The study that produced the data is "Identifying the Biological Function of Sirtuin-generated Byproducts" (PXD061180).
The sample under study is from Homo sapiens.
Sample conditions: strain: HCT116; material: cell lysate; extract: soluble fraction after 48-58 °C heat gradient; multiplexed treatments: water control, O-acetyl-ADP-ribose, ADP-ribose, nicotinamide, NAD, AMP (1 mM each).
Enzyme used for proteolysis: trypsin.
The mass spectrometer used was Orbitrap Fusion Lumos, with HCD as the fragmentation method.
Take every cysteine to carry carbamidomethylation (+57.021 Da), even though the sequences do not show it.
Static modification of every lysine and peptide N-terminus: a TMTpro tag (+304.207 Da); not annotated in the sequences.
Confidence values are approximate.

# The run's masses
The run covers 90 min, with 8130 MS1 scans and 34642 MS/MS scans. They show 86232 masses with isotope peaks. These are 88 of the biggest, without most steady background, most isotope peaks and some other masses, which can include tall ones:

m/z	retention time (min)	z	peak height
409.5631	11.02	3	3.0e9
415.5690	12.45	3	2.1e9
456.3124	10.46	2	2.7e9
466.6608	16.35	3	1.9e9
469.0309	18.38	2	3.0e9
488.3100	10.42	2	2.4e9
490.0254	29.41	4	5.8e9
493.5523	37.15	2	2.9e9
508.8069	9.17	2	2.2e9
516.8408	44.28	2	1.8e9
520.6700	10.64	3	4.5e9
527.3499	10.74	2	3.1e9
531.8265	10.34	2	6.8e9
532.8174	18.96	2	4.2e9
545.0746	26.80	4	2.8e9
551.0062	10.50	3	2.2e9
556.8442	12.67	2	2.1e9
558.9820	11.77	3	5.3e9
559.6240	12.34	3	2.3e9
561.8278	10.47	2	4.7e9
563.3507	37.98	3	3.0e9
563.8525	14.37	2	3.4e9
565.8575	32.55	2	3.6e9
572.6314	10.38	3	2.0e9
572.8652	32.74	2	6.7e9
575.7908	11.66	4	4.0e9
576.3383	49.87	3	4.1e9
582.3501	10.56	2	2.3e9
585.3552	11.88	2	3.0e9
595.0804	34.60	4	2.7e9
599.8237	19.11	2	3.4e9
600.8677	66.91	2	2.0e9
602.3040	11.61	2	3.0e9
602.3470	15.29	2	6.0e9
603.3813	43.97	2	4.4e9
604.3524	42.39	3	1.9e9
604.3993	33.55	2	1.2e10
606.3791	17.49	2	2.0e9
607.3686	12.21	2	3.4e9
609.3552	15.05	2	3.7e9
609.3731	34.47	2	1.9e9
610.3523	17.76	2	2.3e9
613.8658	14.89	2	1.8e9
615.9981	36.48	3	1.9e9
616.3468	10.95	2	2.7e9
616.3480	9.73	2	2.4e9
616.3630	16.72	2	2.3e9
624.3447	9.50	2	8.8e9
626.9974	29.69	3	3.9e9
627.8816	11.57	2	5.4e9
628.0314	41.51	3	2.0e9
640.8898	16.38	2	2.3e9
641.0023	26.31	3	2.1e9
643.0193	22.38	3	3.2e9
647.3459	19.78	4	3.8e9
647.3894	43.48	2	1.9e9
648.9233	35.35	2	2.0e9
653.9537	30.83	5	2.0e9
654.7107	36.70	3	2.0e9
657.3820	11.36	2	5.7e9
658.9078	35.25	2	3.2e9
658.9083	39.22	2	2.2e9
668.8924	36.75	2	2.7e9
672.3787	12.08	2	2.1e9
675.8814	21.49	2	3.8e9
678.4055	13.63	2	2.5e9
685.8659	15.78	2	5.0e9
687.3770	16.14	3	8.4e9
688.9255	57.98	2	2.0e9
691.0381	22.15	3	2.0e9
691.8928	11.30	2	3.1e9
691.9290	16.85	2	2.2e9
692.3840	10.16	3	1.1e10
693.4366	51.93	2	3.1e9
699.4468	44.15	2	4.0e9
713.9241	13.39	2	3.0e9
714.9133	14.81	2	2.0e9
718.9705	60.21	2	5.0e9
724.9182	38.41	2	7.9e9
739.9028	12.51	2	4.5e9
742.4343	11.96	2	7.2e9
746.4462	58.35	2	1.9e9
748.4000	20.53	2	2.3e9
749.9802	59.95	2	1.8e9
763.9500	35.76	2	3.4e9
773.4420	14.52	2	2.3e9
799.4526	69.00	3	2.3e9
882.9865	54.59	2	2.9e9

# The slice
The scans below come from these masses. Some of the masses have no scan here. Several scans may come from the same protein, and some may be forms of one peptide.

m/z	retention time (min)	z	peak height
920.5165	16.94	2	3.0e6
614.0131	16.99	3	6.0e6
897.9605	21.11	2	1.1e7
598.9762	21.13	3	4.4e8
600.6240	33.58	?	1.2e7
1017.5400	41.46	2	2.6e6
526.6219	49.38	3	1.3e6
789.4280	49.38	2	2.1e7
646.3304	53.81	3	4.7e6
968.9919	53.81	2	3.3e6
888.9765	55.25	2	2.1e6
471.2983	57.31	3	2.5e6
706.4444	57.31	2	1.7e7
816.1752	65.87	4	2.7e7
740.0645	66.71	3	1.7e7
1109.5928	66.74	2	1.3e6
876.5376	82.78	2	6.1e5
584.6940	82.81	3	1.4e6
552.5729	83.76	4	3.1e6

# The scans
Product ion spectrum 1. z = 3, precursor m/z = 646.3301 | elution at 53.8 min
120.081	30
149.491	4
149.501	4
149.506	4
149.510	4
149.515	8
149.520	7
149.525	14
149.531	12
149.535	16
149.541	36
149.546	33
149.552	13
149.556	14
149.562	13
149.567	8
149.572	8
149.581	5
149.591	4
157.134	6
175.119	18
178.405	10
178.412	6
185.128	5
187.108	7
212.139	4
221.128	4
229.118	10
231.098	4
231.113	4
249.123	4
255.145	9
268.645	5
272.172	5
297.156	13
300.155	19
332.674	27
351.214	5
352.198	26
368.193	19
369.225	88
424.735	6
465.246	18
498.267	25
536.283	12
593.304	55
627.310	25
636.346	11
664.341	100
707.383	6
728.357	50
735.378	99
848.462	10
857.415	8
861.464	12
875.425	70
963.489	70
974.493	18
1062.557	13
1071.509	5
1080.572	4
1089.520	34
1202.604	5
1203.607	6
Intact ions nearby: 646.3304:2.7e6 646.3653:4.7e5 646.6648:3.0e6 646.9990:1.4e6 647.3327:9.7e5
ID: CAGAALDVFTEEPPR, probability 0.99
Protein: D-3-phosphoglycerate dehydrogenase (PHGDH, O43175)
Annotated peaks:
| m/z | ion |
|---|---|
| 120.081 | immonium F |
| 157.134 | AL-CO internal |
| 175.119 | y1 |
| 185.128 | AL internal |
| 221.128 | FT-CO internal |
| 229.118 | LD internal |
| 231.098 | TE internal |
| 231.113 | FT-H2O internal |
| 249.123 | FT internal |
| 255.145 | y2-NH3 |
| 272.172 | y2 |
| 300.155 | ALD internal |
| 351.214 | y3-H2O |
| 352.198 | y3-NH3 |
| 369.225 | y3 |
| 465.246 | b1 |
| 498.267 | y4 |
| 536.283 | b2 |
| 593.304 | b3 |
| 627.310 | y5 |
| 636.346 | a4 |
| 664.341 | b4 |
| 707.383 | a5 |
| 728.357 | y6 |
| 735.378 | b5 |
| 848.462 | b6 |
| 857.415 | y7-H2O |
| 875.425 | y7 |
| 963.489 | b7 |
| 974.493 | y8 |
| 1062.557 | b8 |
| 1071.509 | y9-H2O |
| 1089.520 | y9 |
| 1202.604 | y10 |
| 1203.607 | y10 13C |

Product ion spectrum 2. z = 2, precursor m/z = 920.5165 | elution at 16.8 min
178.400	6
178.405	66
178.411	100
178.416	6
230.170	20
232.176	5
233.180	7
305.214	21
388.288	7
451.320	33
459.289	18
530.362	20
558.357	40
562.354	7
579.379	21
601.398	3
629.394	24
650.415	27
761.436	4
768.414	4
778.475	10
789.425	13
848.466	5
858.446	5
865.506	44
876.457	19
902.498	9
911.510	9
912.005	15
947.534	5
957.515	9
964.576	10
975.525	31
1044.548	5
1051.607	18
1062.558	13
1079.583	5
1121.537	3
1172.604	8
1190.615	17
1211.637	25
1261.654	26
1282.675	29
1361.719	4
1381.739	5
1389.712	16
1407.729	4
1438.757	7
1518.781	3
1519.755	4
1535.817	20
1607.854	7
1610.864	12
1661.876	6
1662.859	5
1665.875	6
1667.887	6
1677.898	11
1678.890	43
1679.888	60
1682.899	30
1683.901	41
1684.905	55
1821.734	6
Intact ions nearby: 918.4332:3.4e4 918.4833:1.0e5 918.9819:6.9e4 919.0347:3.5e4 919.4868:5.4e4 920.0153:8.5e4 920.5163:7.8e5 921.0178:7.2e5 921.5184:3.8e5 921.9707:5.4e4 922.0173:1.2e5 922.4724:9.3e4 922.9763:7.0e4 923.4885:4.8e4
ID: PGVACSVSQAQK, probability 0.99
Protein: Large ribosomal subunit protein uL6 (RPL9, P32969)
Annotated peaks:
| m/z | ion |
|---|---|
| 305.214 | tag ion |
| 451.320 | y1 |
| 459.289 | b2 |
| 530.362 | a3 |
| 558.357 | b3 |
| 562.354 | y2-NH3 |
| 579.379 | y2 |
| 601.398 | a4 |
| 629.394 | b4 |
| 650.415 | y3 |
| 778.475 | y4 |
| 789.425 | b5 |
| 848.466 | a6 |
| 858.446 | b6-H2O |
| 865.506 | y5 |
| 876.457 | b6 |
| 911.510 | prec-H2O++ |
| 912.005 | prec-NH3++ |
| 947.534 | a7 |
| 957.515 | b7-H2O |
| 964.576 | y6 |
| 975.525 | b7 |
| 1044.548 | b8-H2O |
| 1051.607 | y7 |
| 1062.558 | b8 |
| 1172.604 | b9-H2O |
| 1190.615 | b9 |
| 1211.637 | y8 |
| 1261.654 | b10 |
| 1282.675 | y9 |
| 1361.719 | a11 |
| 1381.739 | y10 |
| 1389.712 | b11 |
| 1438.757 | y11 |

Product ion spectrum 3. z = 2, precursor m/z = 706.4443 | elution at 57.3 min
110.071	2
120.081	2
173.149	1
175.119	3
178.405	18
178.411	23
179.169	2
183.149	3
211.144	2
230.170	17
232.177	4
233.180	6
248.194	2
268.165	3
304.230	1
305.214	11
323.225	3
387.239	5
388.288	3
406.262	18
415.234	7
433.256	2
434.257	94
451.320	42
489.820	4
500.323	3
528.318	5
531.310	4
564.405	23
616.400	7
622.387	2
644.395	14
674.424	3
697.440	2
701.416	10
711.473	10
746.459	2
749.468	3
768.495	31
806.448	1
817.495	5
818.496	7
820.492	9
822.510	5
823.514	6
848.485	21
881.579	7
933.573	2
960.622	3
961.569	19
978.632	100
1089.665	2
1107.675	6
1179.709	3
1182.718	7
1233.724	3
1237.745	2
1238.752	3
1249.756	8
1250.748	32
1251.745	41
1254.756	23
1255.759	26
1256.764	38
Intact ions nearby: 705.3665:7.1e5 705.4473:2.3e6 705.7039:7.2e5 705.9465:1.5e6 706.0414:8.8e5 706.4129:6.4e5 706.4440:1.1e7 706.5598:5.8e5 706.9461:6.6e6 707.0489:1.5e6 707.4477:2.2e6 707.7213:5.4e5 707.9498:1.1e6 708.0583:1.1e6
ID: EPLGFIK, probability 0.99
Protein: Synaptophysin-like protein 1 (SYPL1, Q16563) (or a close relative)
Annotated peaks:
| m/z | ion |
|---|---|
| 120.081 | immonium F |
| 183.149 | PL-CO internal |
| 211.144 | PL internal |
| 268.165 | PLG internal |
| 305.214 | tag ion |
| 406.262 | a1 |
| 415.234 | PLGF internal |
| 434.257 | b1 |
| 451.320 | y1 |
| 489.820 | y6++ |
| 528.318 | PLGFI internal |
| 531.310 | b2 |
| 564.405 | y2 |
| 616.400 | a3 |
| 644.395 | b3 |
| 697.440 | prec-H2O++ |
| 701.416 | b4 |
| 711.473 | y3 |
| 768.495 | y4 |
| 820.492 | a5 |
| 848.485 | b5 |
| 881.579 | y5 |
| 933.573 | a6 |
| 961.569 | b6 |
| 978.632 | y6 |

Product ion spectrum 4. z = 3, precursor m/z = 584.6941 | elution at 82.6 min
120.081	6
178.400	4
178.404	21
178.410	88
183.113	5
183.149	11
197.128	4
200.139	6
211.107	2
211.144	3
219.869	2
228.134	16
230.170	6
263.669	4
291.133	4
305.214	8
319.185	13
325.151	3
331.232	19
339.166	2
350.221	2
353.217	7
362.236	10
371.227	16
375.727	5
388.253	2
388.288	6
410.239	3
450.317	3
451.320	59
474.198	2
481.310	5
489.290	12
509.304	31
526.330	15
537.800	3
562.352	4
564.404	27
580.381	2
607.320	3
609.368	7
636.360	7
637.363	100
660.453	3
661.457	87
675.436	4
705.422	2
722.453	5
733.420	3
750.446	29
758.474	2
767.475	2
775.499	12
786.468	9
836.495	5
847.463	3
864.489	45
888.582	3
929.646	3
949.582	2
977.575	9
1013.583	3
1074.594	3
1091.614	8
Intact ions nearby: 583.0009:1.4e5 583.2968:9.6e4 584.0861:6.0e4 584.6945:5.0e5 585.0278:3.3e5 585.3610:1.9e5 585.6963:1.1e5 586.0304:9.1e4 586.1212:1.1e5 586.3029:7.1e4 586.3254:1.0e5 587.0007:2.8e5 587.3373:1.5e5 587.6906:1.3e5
ID: GFQINLNPLK, probability 0.99
Protein: Synaptophysin-like protein 1 (SYPL1, Q16563)
Annotated peaks:
| m/z | ion |
|---|---|
| 120.081 | immonium F |
| 183.149 | PL-CO internal |
| 200.139 | IN-CO internal |
| 211.144 | PL internal |
| 228.134 | IN internal |
| 305.214 | tag ion |
| 331.232 | y3++ |
| 362.236 | b1 |
| 388.253 | y4++ |
| 451.320 | y1 |
| 481.310 | a2 |
| 509.304 | b2 |
| 564.404 | y2 |
| 609.368 | a3 |
| 637.363 | b3 |
| 661.457 | y3 |
| 722.453 | a4 |
| 733.420 | b4-NH3 |
| 750.446 | b4 |
| 758.474 | y4-NH3 |
| 775.499 | y4 |
| 836.495 | a5 |
| 847.463 | b5-NH3 |
| 864.489 | b5 |
| 888.582 | y5 |
| 949.582 | a6 |
| 977.575 | b6 |
| 1074.594 | b7-NH3 |
| 1091.614 | b7 |

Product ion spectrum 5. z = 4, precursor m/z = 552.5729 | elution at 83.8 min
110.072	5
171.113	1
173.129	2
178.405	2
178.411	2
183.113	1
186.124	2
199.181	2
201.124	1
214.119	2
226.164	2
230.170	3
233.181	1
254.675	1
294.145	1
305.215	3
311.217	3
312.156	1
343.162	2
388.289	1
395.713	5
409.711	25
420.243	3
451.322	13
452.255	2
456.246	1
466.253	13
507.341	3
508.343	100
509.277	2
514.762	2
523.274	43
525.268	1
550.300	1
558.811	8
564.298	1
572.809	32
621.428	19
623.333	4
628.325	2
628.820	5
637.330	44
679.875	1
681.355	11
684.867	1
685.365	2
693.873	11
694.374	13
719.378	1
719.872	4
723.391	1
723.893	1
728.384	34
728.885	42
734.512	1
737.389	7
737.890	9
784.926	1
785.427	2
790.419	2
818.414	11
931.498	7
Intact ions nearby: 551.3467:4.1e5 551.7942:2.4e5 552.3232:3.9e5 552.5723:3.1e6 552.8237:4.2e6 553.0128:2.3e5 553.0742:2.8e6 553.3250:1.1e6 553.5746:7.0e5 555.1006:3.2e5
ID: DFNHINVELSLLGK, probability 0.99
Protein: Large ribosomal subunit protein uL6 (RPL9, P32969)
Annotated peaks:
| m/z | ion |
|---|---|
| 110.072 | immonium H |
| 171.113 | LG internal |
| 173.129 | LS-CO internal |
| 183.113 | LS-H2O internal |
| 186.124 | NV-CO internal |
| 201.124 | LS internal |
| 214.119 | NV internal |
| 226.164 | y1++ |
| 254.675 | y2++ |
| 305.215 | tag ion |
| 311.217 | y3++ |
| 343.162 | NVE internal |
| 409.711 | b4++ |
| 420.243 | b1 |
| 451.322 | y1 |
| 456.246 | INVE internal |
| 466.253 | b5++ |
| 508.343 | y2 |
| 514.762 | b6-NH3++ |
| 523.274 | b6++ |
| 564.298 | b7-NH3++ |
| 572.809 | b7++ |
| 621.428 | y3 |
| 628.325 | b8-H2O++ |
| 628.820 | b8-NH3++ |
| 637.330 | b8++ |
| 681.355 | b3 |
| 684.867 | b9-H2O++ |
| 685.365 | b9-NH3++ |
| 693.873 | b9++ |
| 694.374 | b9++ 13C |
| 728.384 | b10-H2O++ |
| 728.885 | b10-H2O++ 13C |
| 734.512 | y4 |
| 737.389 | b10++ |
| 737.890 | b10++ 13C |
| 784.926 | b11-H2O++ |
| 785.427 | b11-H2O++ 13C |
| 790.419 | a4 |
| 818.414 | b4 |
| 931.498 | b5 |

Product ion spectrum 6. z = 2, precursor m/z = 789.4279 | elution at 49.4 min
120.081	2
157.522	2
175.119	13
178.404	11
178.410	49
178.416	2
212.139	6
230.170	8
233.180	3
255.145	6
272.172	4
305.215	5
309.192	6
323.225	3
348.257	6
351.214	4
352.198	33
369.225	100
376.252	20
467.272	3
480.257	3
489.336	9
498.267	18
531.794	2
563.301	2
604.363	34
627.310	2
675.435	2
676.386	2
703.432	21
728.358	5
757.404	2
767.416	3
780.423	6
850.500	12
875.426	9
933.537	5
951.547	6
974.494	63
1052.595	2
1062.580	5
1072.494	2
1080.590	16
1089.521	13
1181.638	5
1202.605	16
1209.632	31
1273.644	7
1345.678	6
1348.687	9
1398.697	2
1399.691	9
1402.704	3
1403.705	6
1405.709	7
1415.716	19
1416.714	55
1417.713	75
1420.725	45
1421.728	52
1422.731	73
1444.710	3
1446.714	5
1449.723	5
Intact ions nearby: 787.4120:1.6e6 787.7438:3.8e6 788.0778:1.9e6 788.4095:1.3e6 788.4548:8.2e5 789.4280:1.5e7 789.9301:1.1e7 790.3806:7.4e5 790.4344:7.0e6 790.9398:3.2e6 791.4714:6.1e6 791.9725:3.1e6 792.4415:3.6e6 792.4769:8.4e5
Relative to scan 1, the neutral mass is about 359.13 Da lighter. Shared peaks include scan 1's y3, y4, y5, y6, y7, y8, y9 and y10. Shifted by that mass: that scan's b5 to 376.252 (b1 here), b6 to 489.336 (b2 here), b7 to 604.363 (b3 here), b8 to 703.432 (b4 here).
ID: ALDVFTEEPPR, probability 0.99
Protein: D-3-phosphoglycerate dehydrogenase (PHGDH, O43175)
Annotated peaks:
| m/z | ion |
|---|---|
| 120.081 | immonium F |
| 175.119 | y1 |
| 255.145 | y2-NH3 |
| 272.172 | y2 |
| 305.215 | tag ion |
| 348.257 | a1 |
| 351.214 | y3-H2O |
| 352.198 | y3-NH3 |
| 369.225 | y3 |
| 376.252 | b1 |
| 480.257 | y4-H2O |
| 489.336 | b2 |
| 498.267 | y4 |
| 604.363 | b3 |
| 627.310 | y5 |
| 675.435 | a4 |
| 703.432 | b4 |
| 728.358 | y6 |
| 780.423 | prec-H2O++ |
| 850.500 | b5 |
| 875.426 | y7 |
| 933.537 | b6-H2O |
| 951.547 | b6 |
| 974.494 | y8 |
| 1052.595 | a7 |
| 1062.580 | b7-H2O |
| 1072.494 | y9-NH3 |
| 1080.590 | b7 |
| 1089.521 | y9 |
| 1181.638 | a8 |
| 1202.605 | y10 |
| 1209.632 | b8 |

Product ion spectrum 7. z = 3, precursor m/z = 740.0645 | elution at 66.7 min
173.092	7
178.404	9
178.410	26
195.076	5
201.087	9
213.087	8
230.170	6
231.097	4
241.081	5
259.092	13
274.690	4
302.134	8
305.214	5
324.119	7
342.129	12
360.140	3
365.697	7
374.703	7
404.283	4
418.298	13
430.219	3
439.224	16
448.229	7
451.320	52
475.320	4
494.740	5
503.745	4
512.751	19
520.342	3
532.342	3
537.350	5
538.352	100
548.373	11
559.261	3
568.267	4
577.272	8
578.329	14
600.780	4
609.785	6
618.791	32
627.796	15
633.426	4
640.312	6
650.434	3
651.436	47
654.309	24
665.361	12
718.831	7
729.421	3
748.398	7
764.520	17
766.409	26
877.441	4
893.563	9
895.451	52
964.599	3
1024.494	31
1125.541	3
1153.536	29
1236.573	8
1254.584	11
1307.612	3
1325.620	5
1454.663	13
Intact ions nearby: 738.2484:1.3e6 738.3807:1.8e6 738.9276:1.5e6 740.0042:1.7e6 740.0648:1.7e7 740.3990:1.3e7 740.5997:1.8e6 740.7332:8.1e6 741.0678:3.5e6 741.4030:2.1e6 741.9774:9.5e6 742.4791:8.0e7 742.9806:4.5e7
ID: LCSTEEETAELLSK, probability 0.99
Protein: Inositol polyphosphate 1-phosphatase (INPP1, P49441)
Annotated peaks:
| m/z | ion |
|---|---|
| 173.092 | TA internal |
| 201.087 | AE internal |
| 213.087 | TE-H2O internal |
| 231.097 | TE internal |
| 241.081 | EE-H2O internal |
| 259.092 | EE internal |
| 302.134 | ETA internal |
| 305.214 | tag ion |
| 342.129 | TEE-H2O internal |
| 360.140 | TEE internal |
| 418.298 | b1 |
| 451.320 | y1 |
| 520.342 | y2-H2O |
| 538.352 | y2 |
| 578.329 | b2 |
| 633.426 | y3-H2O |
| 651.436 | y3 |
| 665.361 | b3 |
| 748.398 | b4-H2O |
| 764.520 | y4 |
| 766.409 | b4 |
| 877.441 | b5-H2O |
| 893.563 | y5 |
| 895.451 | b5 |
| 964.599 | y6 |
| 1024.494 | b6 |
| 1125.541 | a7 |
| 1153.536 | b7 |
| 1236.573 | b8-H2O |
| 1254.584 | b8 |
| 1307.612 | b9-H2O |
| 1325.620 | b9 |
| 1454.663 | b10 |

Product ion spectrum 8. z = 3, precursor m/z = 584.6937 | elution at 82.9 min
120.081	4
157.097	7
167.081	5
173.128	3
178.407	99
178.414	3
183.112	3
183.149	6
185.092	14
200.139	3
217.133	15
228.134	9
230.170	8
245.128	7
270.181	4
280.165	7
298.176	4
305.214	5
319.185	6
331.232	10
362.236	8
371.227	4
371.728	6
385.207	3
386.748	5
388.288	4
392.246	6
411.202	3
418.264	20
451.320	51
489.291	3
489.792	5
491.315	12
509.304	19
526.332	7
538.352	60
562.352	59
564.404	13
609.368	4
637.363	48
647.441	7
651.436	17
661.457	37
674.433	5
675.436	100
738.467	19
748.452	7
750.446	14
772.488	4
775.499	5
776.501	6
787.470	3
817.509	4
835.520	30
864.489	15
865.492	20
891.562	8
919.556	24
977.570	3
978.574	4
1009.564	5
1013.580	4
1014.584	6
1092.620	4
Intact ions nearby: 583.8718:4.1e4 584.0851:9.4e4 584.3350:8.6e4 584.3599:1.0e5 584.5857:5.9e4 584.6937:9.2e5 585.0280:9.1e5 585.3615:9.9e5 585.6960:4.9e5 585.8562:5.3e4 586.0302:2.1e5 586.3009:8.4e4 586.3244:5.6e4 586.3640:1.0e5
Same precursor as scan 4 and at about the same time. The peaks in common include that scan's b4, b5, b6, y1, y2, y3, y3++ and y4.
ID: GFQINLNPLK, probability 0.99
Protein: Synaptophysin-like protein 1 (SYPL1, Q16563)
Annotated peaks:
| m/z | ion |
|---|---|
| 120.081 | immonium F |
| 305.214 | tag ion |
| 331.232 | y3++ |
| 362.236 | b1 |
| 451.320 | y1 |
| 509.304 | b2 |
| 564.404 | y2 |
| 609.368 | a3 |
| 637.363 | b3 |
| 661.457 | y3 |
| 750.446 | b4 |
| 775.499 | y4 |
| 864.489 | b5 |
| 977.570 | b6 |
| 978.574 | b6 13C |

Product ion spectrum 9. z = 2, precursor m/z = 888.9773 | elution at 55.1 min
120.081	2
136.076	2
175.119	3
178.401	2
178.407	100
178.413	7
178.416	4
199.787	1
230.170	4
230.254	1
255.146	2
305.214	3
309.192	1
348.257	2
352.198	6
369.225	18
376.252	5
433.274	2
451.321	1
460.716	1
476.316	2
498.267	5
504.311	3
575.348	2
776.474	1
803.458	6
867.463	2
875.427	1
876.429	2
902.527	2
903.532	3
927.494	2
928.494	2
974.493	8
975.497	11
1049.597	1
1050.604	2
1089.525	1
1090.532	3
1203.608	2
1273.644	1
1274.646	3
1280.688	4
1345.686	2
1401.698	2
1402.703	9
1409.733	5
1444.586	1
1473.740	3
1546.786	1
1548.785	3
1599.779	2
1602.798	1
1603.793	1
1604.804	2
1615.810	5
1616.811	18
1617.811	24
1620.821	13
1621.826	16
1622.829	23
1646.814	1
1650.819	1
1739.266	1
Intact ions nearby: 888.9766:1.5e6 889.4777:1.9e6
Relative to scan 1, this peptide measures about 160.03 Da lighter. Recurring here: scan 1's y1, y3, y4, y7, y8 and y9. Shifted by that mass: scan 1's b2 to 376.252 (b1 here), b3 to 433.274 (b2 here), b4 to 504.311 (b3 here), b5 to 575.348 (b4 here), b7 to 803.458 (b6 here).
ID: AGAALDVFTEEPPR, probability 0.99
Protein: D-3-phosphoglycerate dehydrogenase (PHGDH, O43175)
Annotated peaks:
| m/z | ion |
|---|---|
| 120.081 | immonium F |
| 175.119 | y1 |
| 255.146 | y2-NH3 |
| 305.214 | tag ion |
| 348.257 | a1 |
| 352.198 | y3-NH3 |
| 369.225 | y3 |
| 376.252 | b1 |
| 433.274 | b2 |
| 476.316 | a3 |
| 498.267 | y4 |
| 504.311 | b3 |
| 575.348 | b4 |
| 803.458 | b6 |
| 875.427 | y7 |
| 902.527 | b7 |
| 974.493 | y8 |
| 1049.597 | b8 |
| 1089.525 | y9 |
| 1273.644 | y11 |
| 1401.698 | y13 |

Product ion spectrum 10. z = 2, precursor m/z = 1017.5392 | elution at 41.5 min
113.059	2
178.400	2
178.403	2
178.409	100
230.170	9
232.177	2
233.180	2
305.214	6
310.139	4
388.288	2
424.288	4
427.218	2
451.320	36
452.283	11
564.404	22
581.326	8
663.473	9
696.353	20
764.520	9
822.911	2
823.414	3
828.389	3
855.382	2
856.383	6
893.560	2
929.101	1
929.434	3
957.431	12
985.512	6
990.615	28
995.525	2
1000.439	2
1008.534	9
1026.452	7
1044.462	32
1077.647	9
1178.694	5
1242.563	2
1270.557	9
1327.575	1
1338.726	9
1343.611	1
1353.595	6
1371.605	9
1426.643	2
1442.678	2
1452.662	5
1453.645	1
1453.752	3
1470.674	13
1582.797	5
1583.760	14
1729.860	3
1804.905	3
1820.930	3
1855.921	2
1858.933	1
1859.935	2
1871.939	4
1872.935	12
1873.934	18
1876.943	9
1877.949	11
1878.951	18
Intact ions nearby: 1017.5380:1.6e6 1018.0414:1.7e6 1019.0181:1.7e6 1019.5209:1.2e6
ID: FEDCTSPETVIK, probability 0.99
Protein: ATP-dependent RNA helicase DHX8 (DHX8, Q14562)
Annotated peaks:
| m/z | ion |
|---|---|
| 305.214 | tag ion |
| 424.288 | a1 |
| 427.218 | PETV internal |
| 451.320 | y1 |
| 452.283 | b1 |
| 564.404 | y2 |
| 581.326 | b2 |
| 663.473 | y3 |
| 696.353 | b3 |
| 764.520 | y4 |
| 828.389 | a4 |
| 856.383 | b4 |
| 893.560 | y5 |
| 929.434 | a5 |
| 957.431 | b5 |
| 990.615 | y6 |
| 1008.534 | prec-H2O++ |
| 1026.452 | b6-H2O |
| 1044.462 | b6 |
| 1077.647 | y7 |
| 1178.694 | y8 |
| 1242.563 | a8 |
| 1270.557 | b8 |
| 1338.726 | y9 |
| 1343.611 | a9 |
| 1353.595 | b9-H2O |
| 1371.605 | b9 |
| 1442.678 | a10 |
| 1452.662 | b10-H2O |
| 1453.752 | y10 |
| 1470.674 | b10 |
| 1582.797 | y11 |
| 1583.760 | b11 |

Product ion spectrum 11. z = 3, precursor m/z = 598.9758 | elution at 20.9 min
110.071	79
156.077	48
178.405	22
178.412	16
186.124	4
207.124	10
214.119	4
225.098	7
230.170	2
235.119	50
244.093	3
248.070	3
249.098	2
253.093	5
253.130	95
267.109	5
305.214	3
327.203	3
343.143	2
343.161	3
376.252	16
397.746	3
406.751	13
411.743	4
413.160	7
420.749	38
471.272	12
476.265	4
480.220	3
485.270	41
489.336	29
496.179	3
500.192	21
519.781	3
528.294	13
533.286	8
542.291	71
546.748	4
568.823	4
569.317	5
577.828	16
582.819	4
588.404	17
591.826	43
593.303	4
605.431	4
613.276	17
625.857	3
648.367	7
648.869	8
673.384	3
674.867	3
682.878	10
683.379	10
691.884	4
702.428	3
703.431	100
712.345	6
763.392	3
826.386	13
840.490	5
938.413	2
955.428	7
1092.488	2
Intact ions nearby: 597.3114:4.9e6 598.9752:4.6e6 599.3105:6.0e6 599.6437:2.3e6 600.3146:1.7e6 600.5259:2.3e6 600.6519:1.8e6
ID: ALVDHENVISCPH, probability 0.99
Protein: D-3-phosphoglycerate dehydrogenase (PHGDH, O43175)
Annotated peaks:
| m/z | ion |
|---|---|
| 110.071 | immonium H |
| 156.077 | y1 |
| 186.124 | NV-CO internal |
| 214.119 | NV internal |
| 225.098 | DH-CO internal |
| 235.119 | y2-H2O |
| 244.093 | EN internal |
| 248.070 | SC internal |
| 249.098 | HE-H2O internal |
| 253.093 | DH internal |
| 253.130 | y2 |
| 267.109 | HE internal |
| 305.214 | tag ion |
| 327.203 | NVI internal |
| 343.161 | ENV internal |
| 376.252 | b1 |
| 411.743 | b5-H2O++ |
| 413.160 | y3 |
| 420.749 | b5++ |
| 476.265 | b6-H2O++ |
| 480.220 | HENV internal |
| 485.270 | b6++ |
| 489.336 | b2 |
| 496.179 | DHEN internal |
| 500.192 | y4 |
| 533.286 | b7-H2O++ |
| 542.291 | b7++ |
| 546.748 | y9++ |
| 582.819 | b8-H2O++ |
| 588.404 | b3 |
| 591.826 | b8++ |
| 593.303 | prec-NH3+++ |
| 613.276 | y5 |
| 648.367 | b9++ |
| 648.869 | b9++ 13C |
| 682.878 | b10-H2O++ |
| 683.379 | b10-H2O++ 13C |
| 691.884 | b10++ |
| 703.431 | b4 |
| 712.345 | y6 |
| 763.392 | b11-NH3++ |
| 826.386 | y7 |
| 840.490 | b5 |
| 955.428 | y8 |
| 1092.488 | y9 |

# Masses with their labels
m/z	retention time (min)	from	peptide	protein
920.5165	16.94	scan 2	PGVACSVSQAQK	RPL9
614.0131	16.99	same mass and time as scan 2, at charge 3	PGVACSVSQAQK	RPL9
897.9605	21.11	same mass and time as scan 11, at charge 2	ALVDHENVISCPH	PHGDH
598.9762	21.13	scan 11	ALVDHENVISCPH	PHGDH
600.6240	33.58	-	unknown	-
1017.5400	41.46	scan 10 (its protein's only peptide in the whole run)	FEDCTSPETVIK	DHX8 (rests on one peptide)
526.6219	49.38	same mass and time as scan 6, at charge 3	ALDVFTEEPPR	PHGDH
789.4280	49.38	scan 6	ALDVFTEEPPR	PHGDH
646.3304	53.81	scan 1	CAGAALDVFTEEPPR	PHGDH
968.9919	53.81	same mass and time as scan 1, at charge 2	CAGAALDVFTEEPPR	PHGDH
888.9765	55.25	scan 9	AGAALDVFTEEPPR	PHGDH
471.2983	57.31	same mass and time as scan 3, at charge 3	EPLGFIK	SYPL1 (or a close relative)
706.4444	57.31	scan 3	EPLGFIK	SYPL1 (or a close relative)
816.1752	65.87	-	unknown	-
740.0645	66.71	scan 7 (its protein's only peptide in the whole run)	LCSTEEETAELLSK	INPP1 (rests on one peptide)
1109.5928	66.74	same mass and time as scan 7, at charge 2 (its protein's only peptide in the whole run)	LCSTEEETAELLSK	INPP1 (rests on one peptide)
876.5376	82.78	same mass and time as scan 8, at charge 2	GFQINLNPLK	SYPL1
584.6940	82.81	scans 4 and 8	GFQINLNPLK	SYPL1
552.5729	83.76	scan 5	DFNHINVELSLLGK	RPL9

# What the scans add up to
- Scans 1, 6, 9 and 11: 4 peptides of D-3-phosphoglycerate dehydrogenase (PHGDH, O43175). These scans cover residues 254-268 and 271-283 of its 533 residues.
- Scans 2 and 5: 2 peptides of Large ribosomal subunit protein uL6 (RPL9, P32969). These scans cover residues 37-50 and 130-141 of its 192 residues.
- Scans 3, 4 and 8: 2 peptides of Synaptophysin-like protein 1 (SYPL1, Q16563). These scans cover residues 21-37 of its 259 residues. 1 of the peptides could also come from a close relative.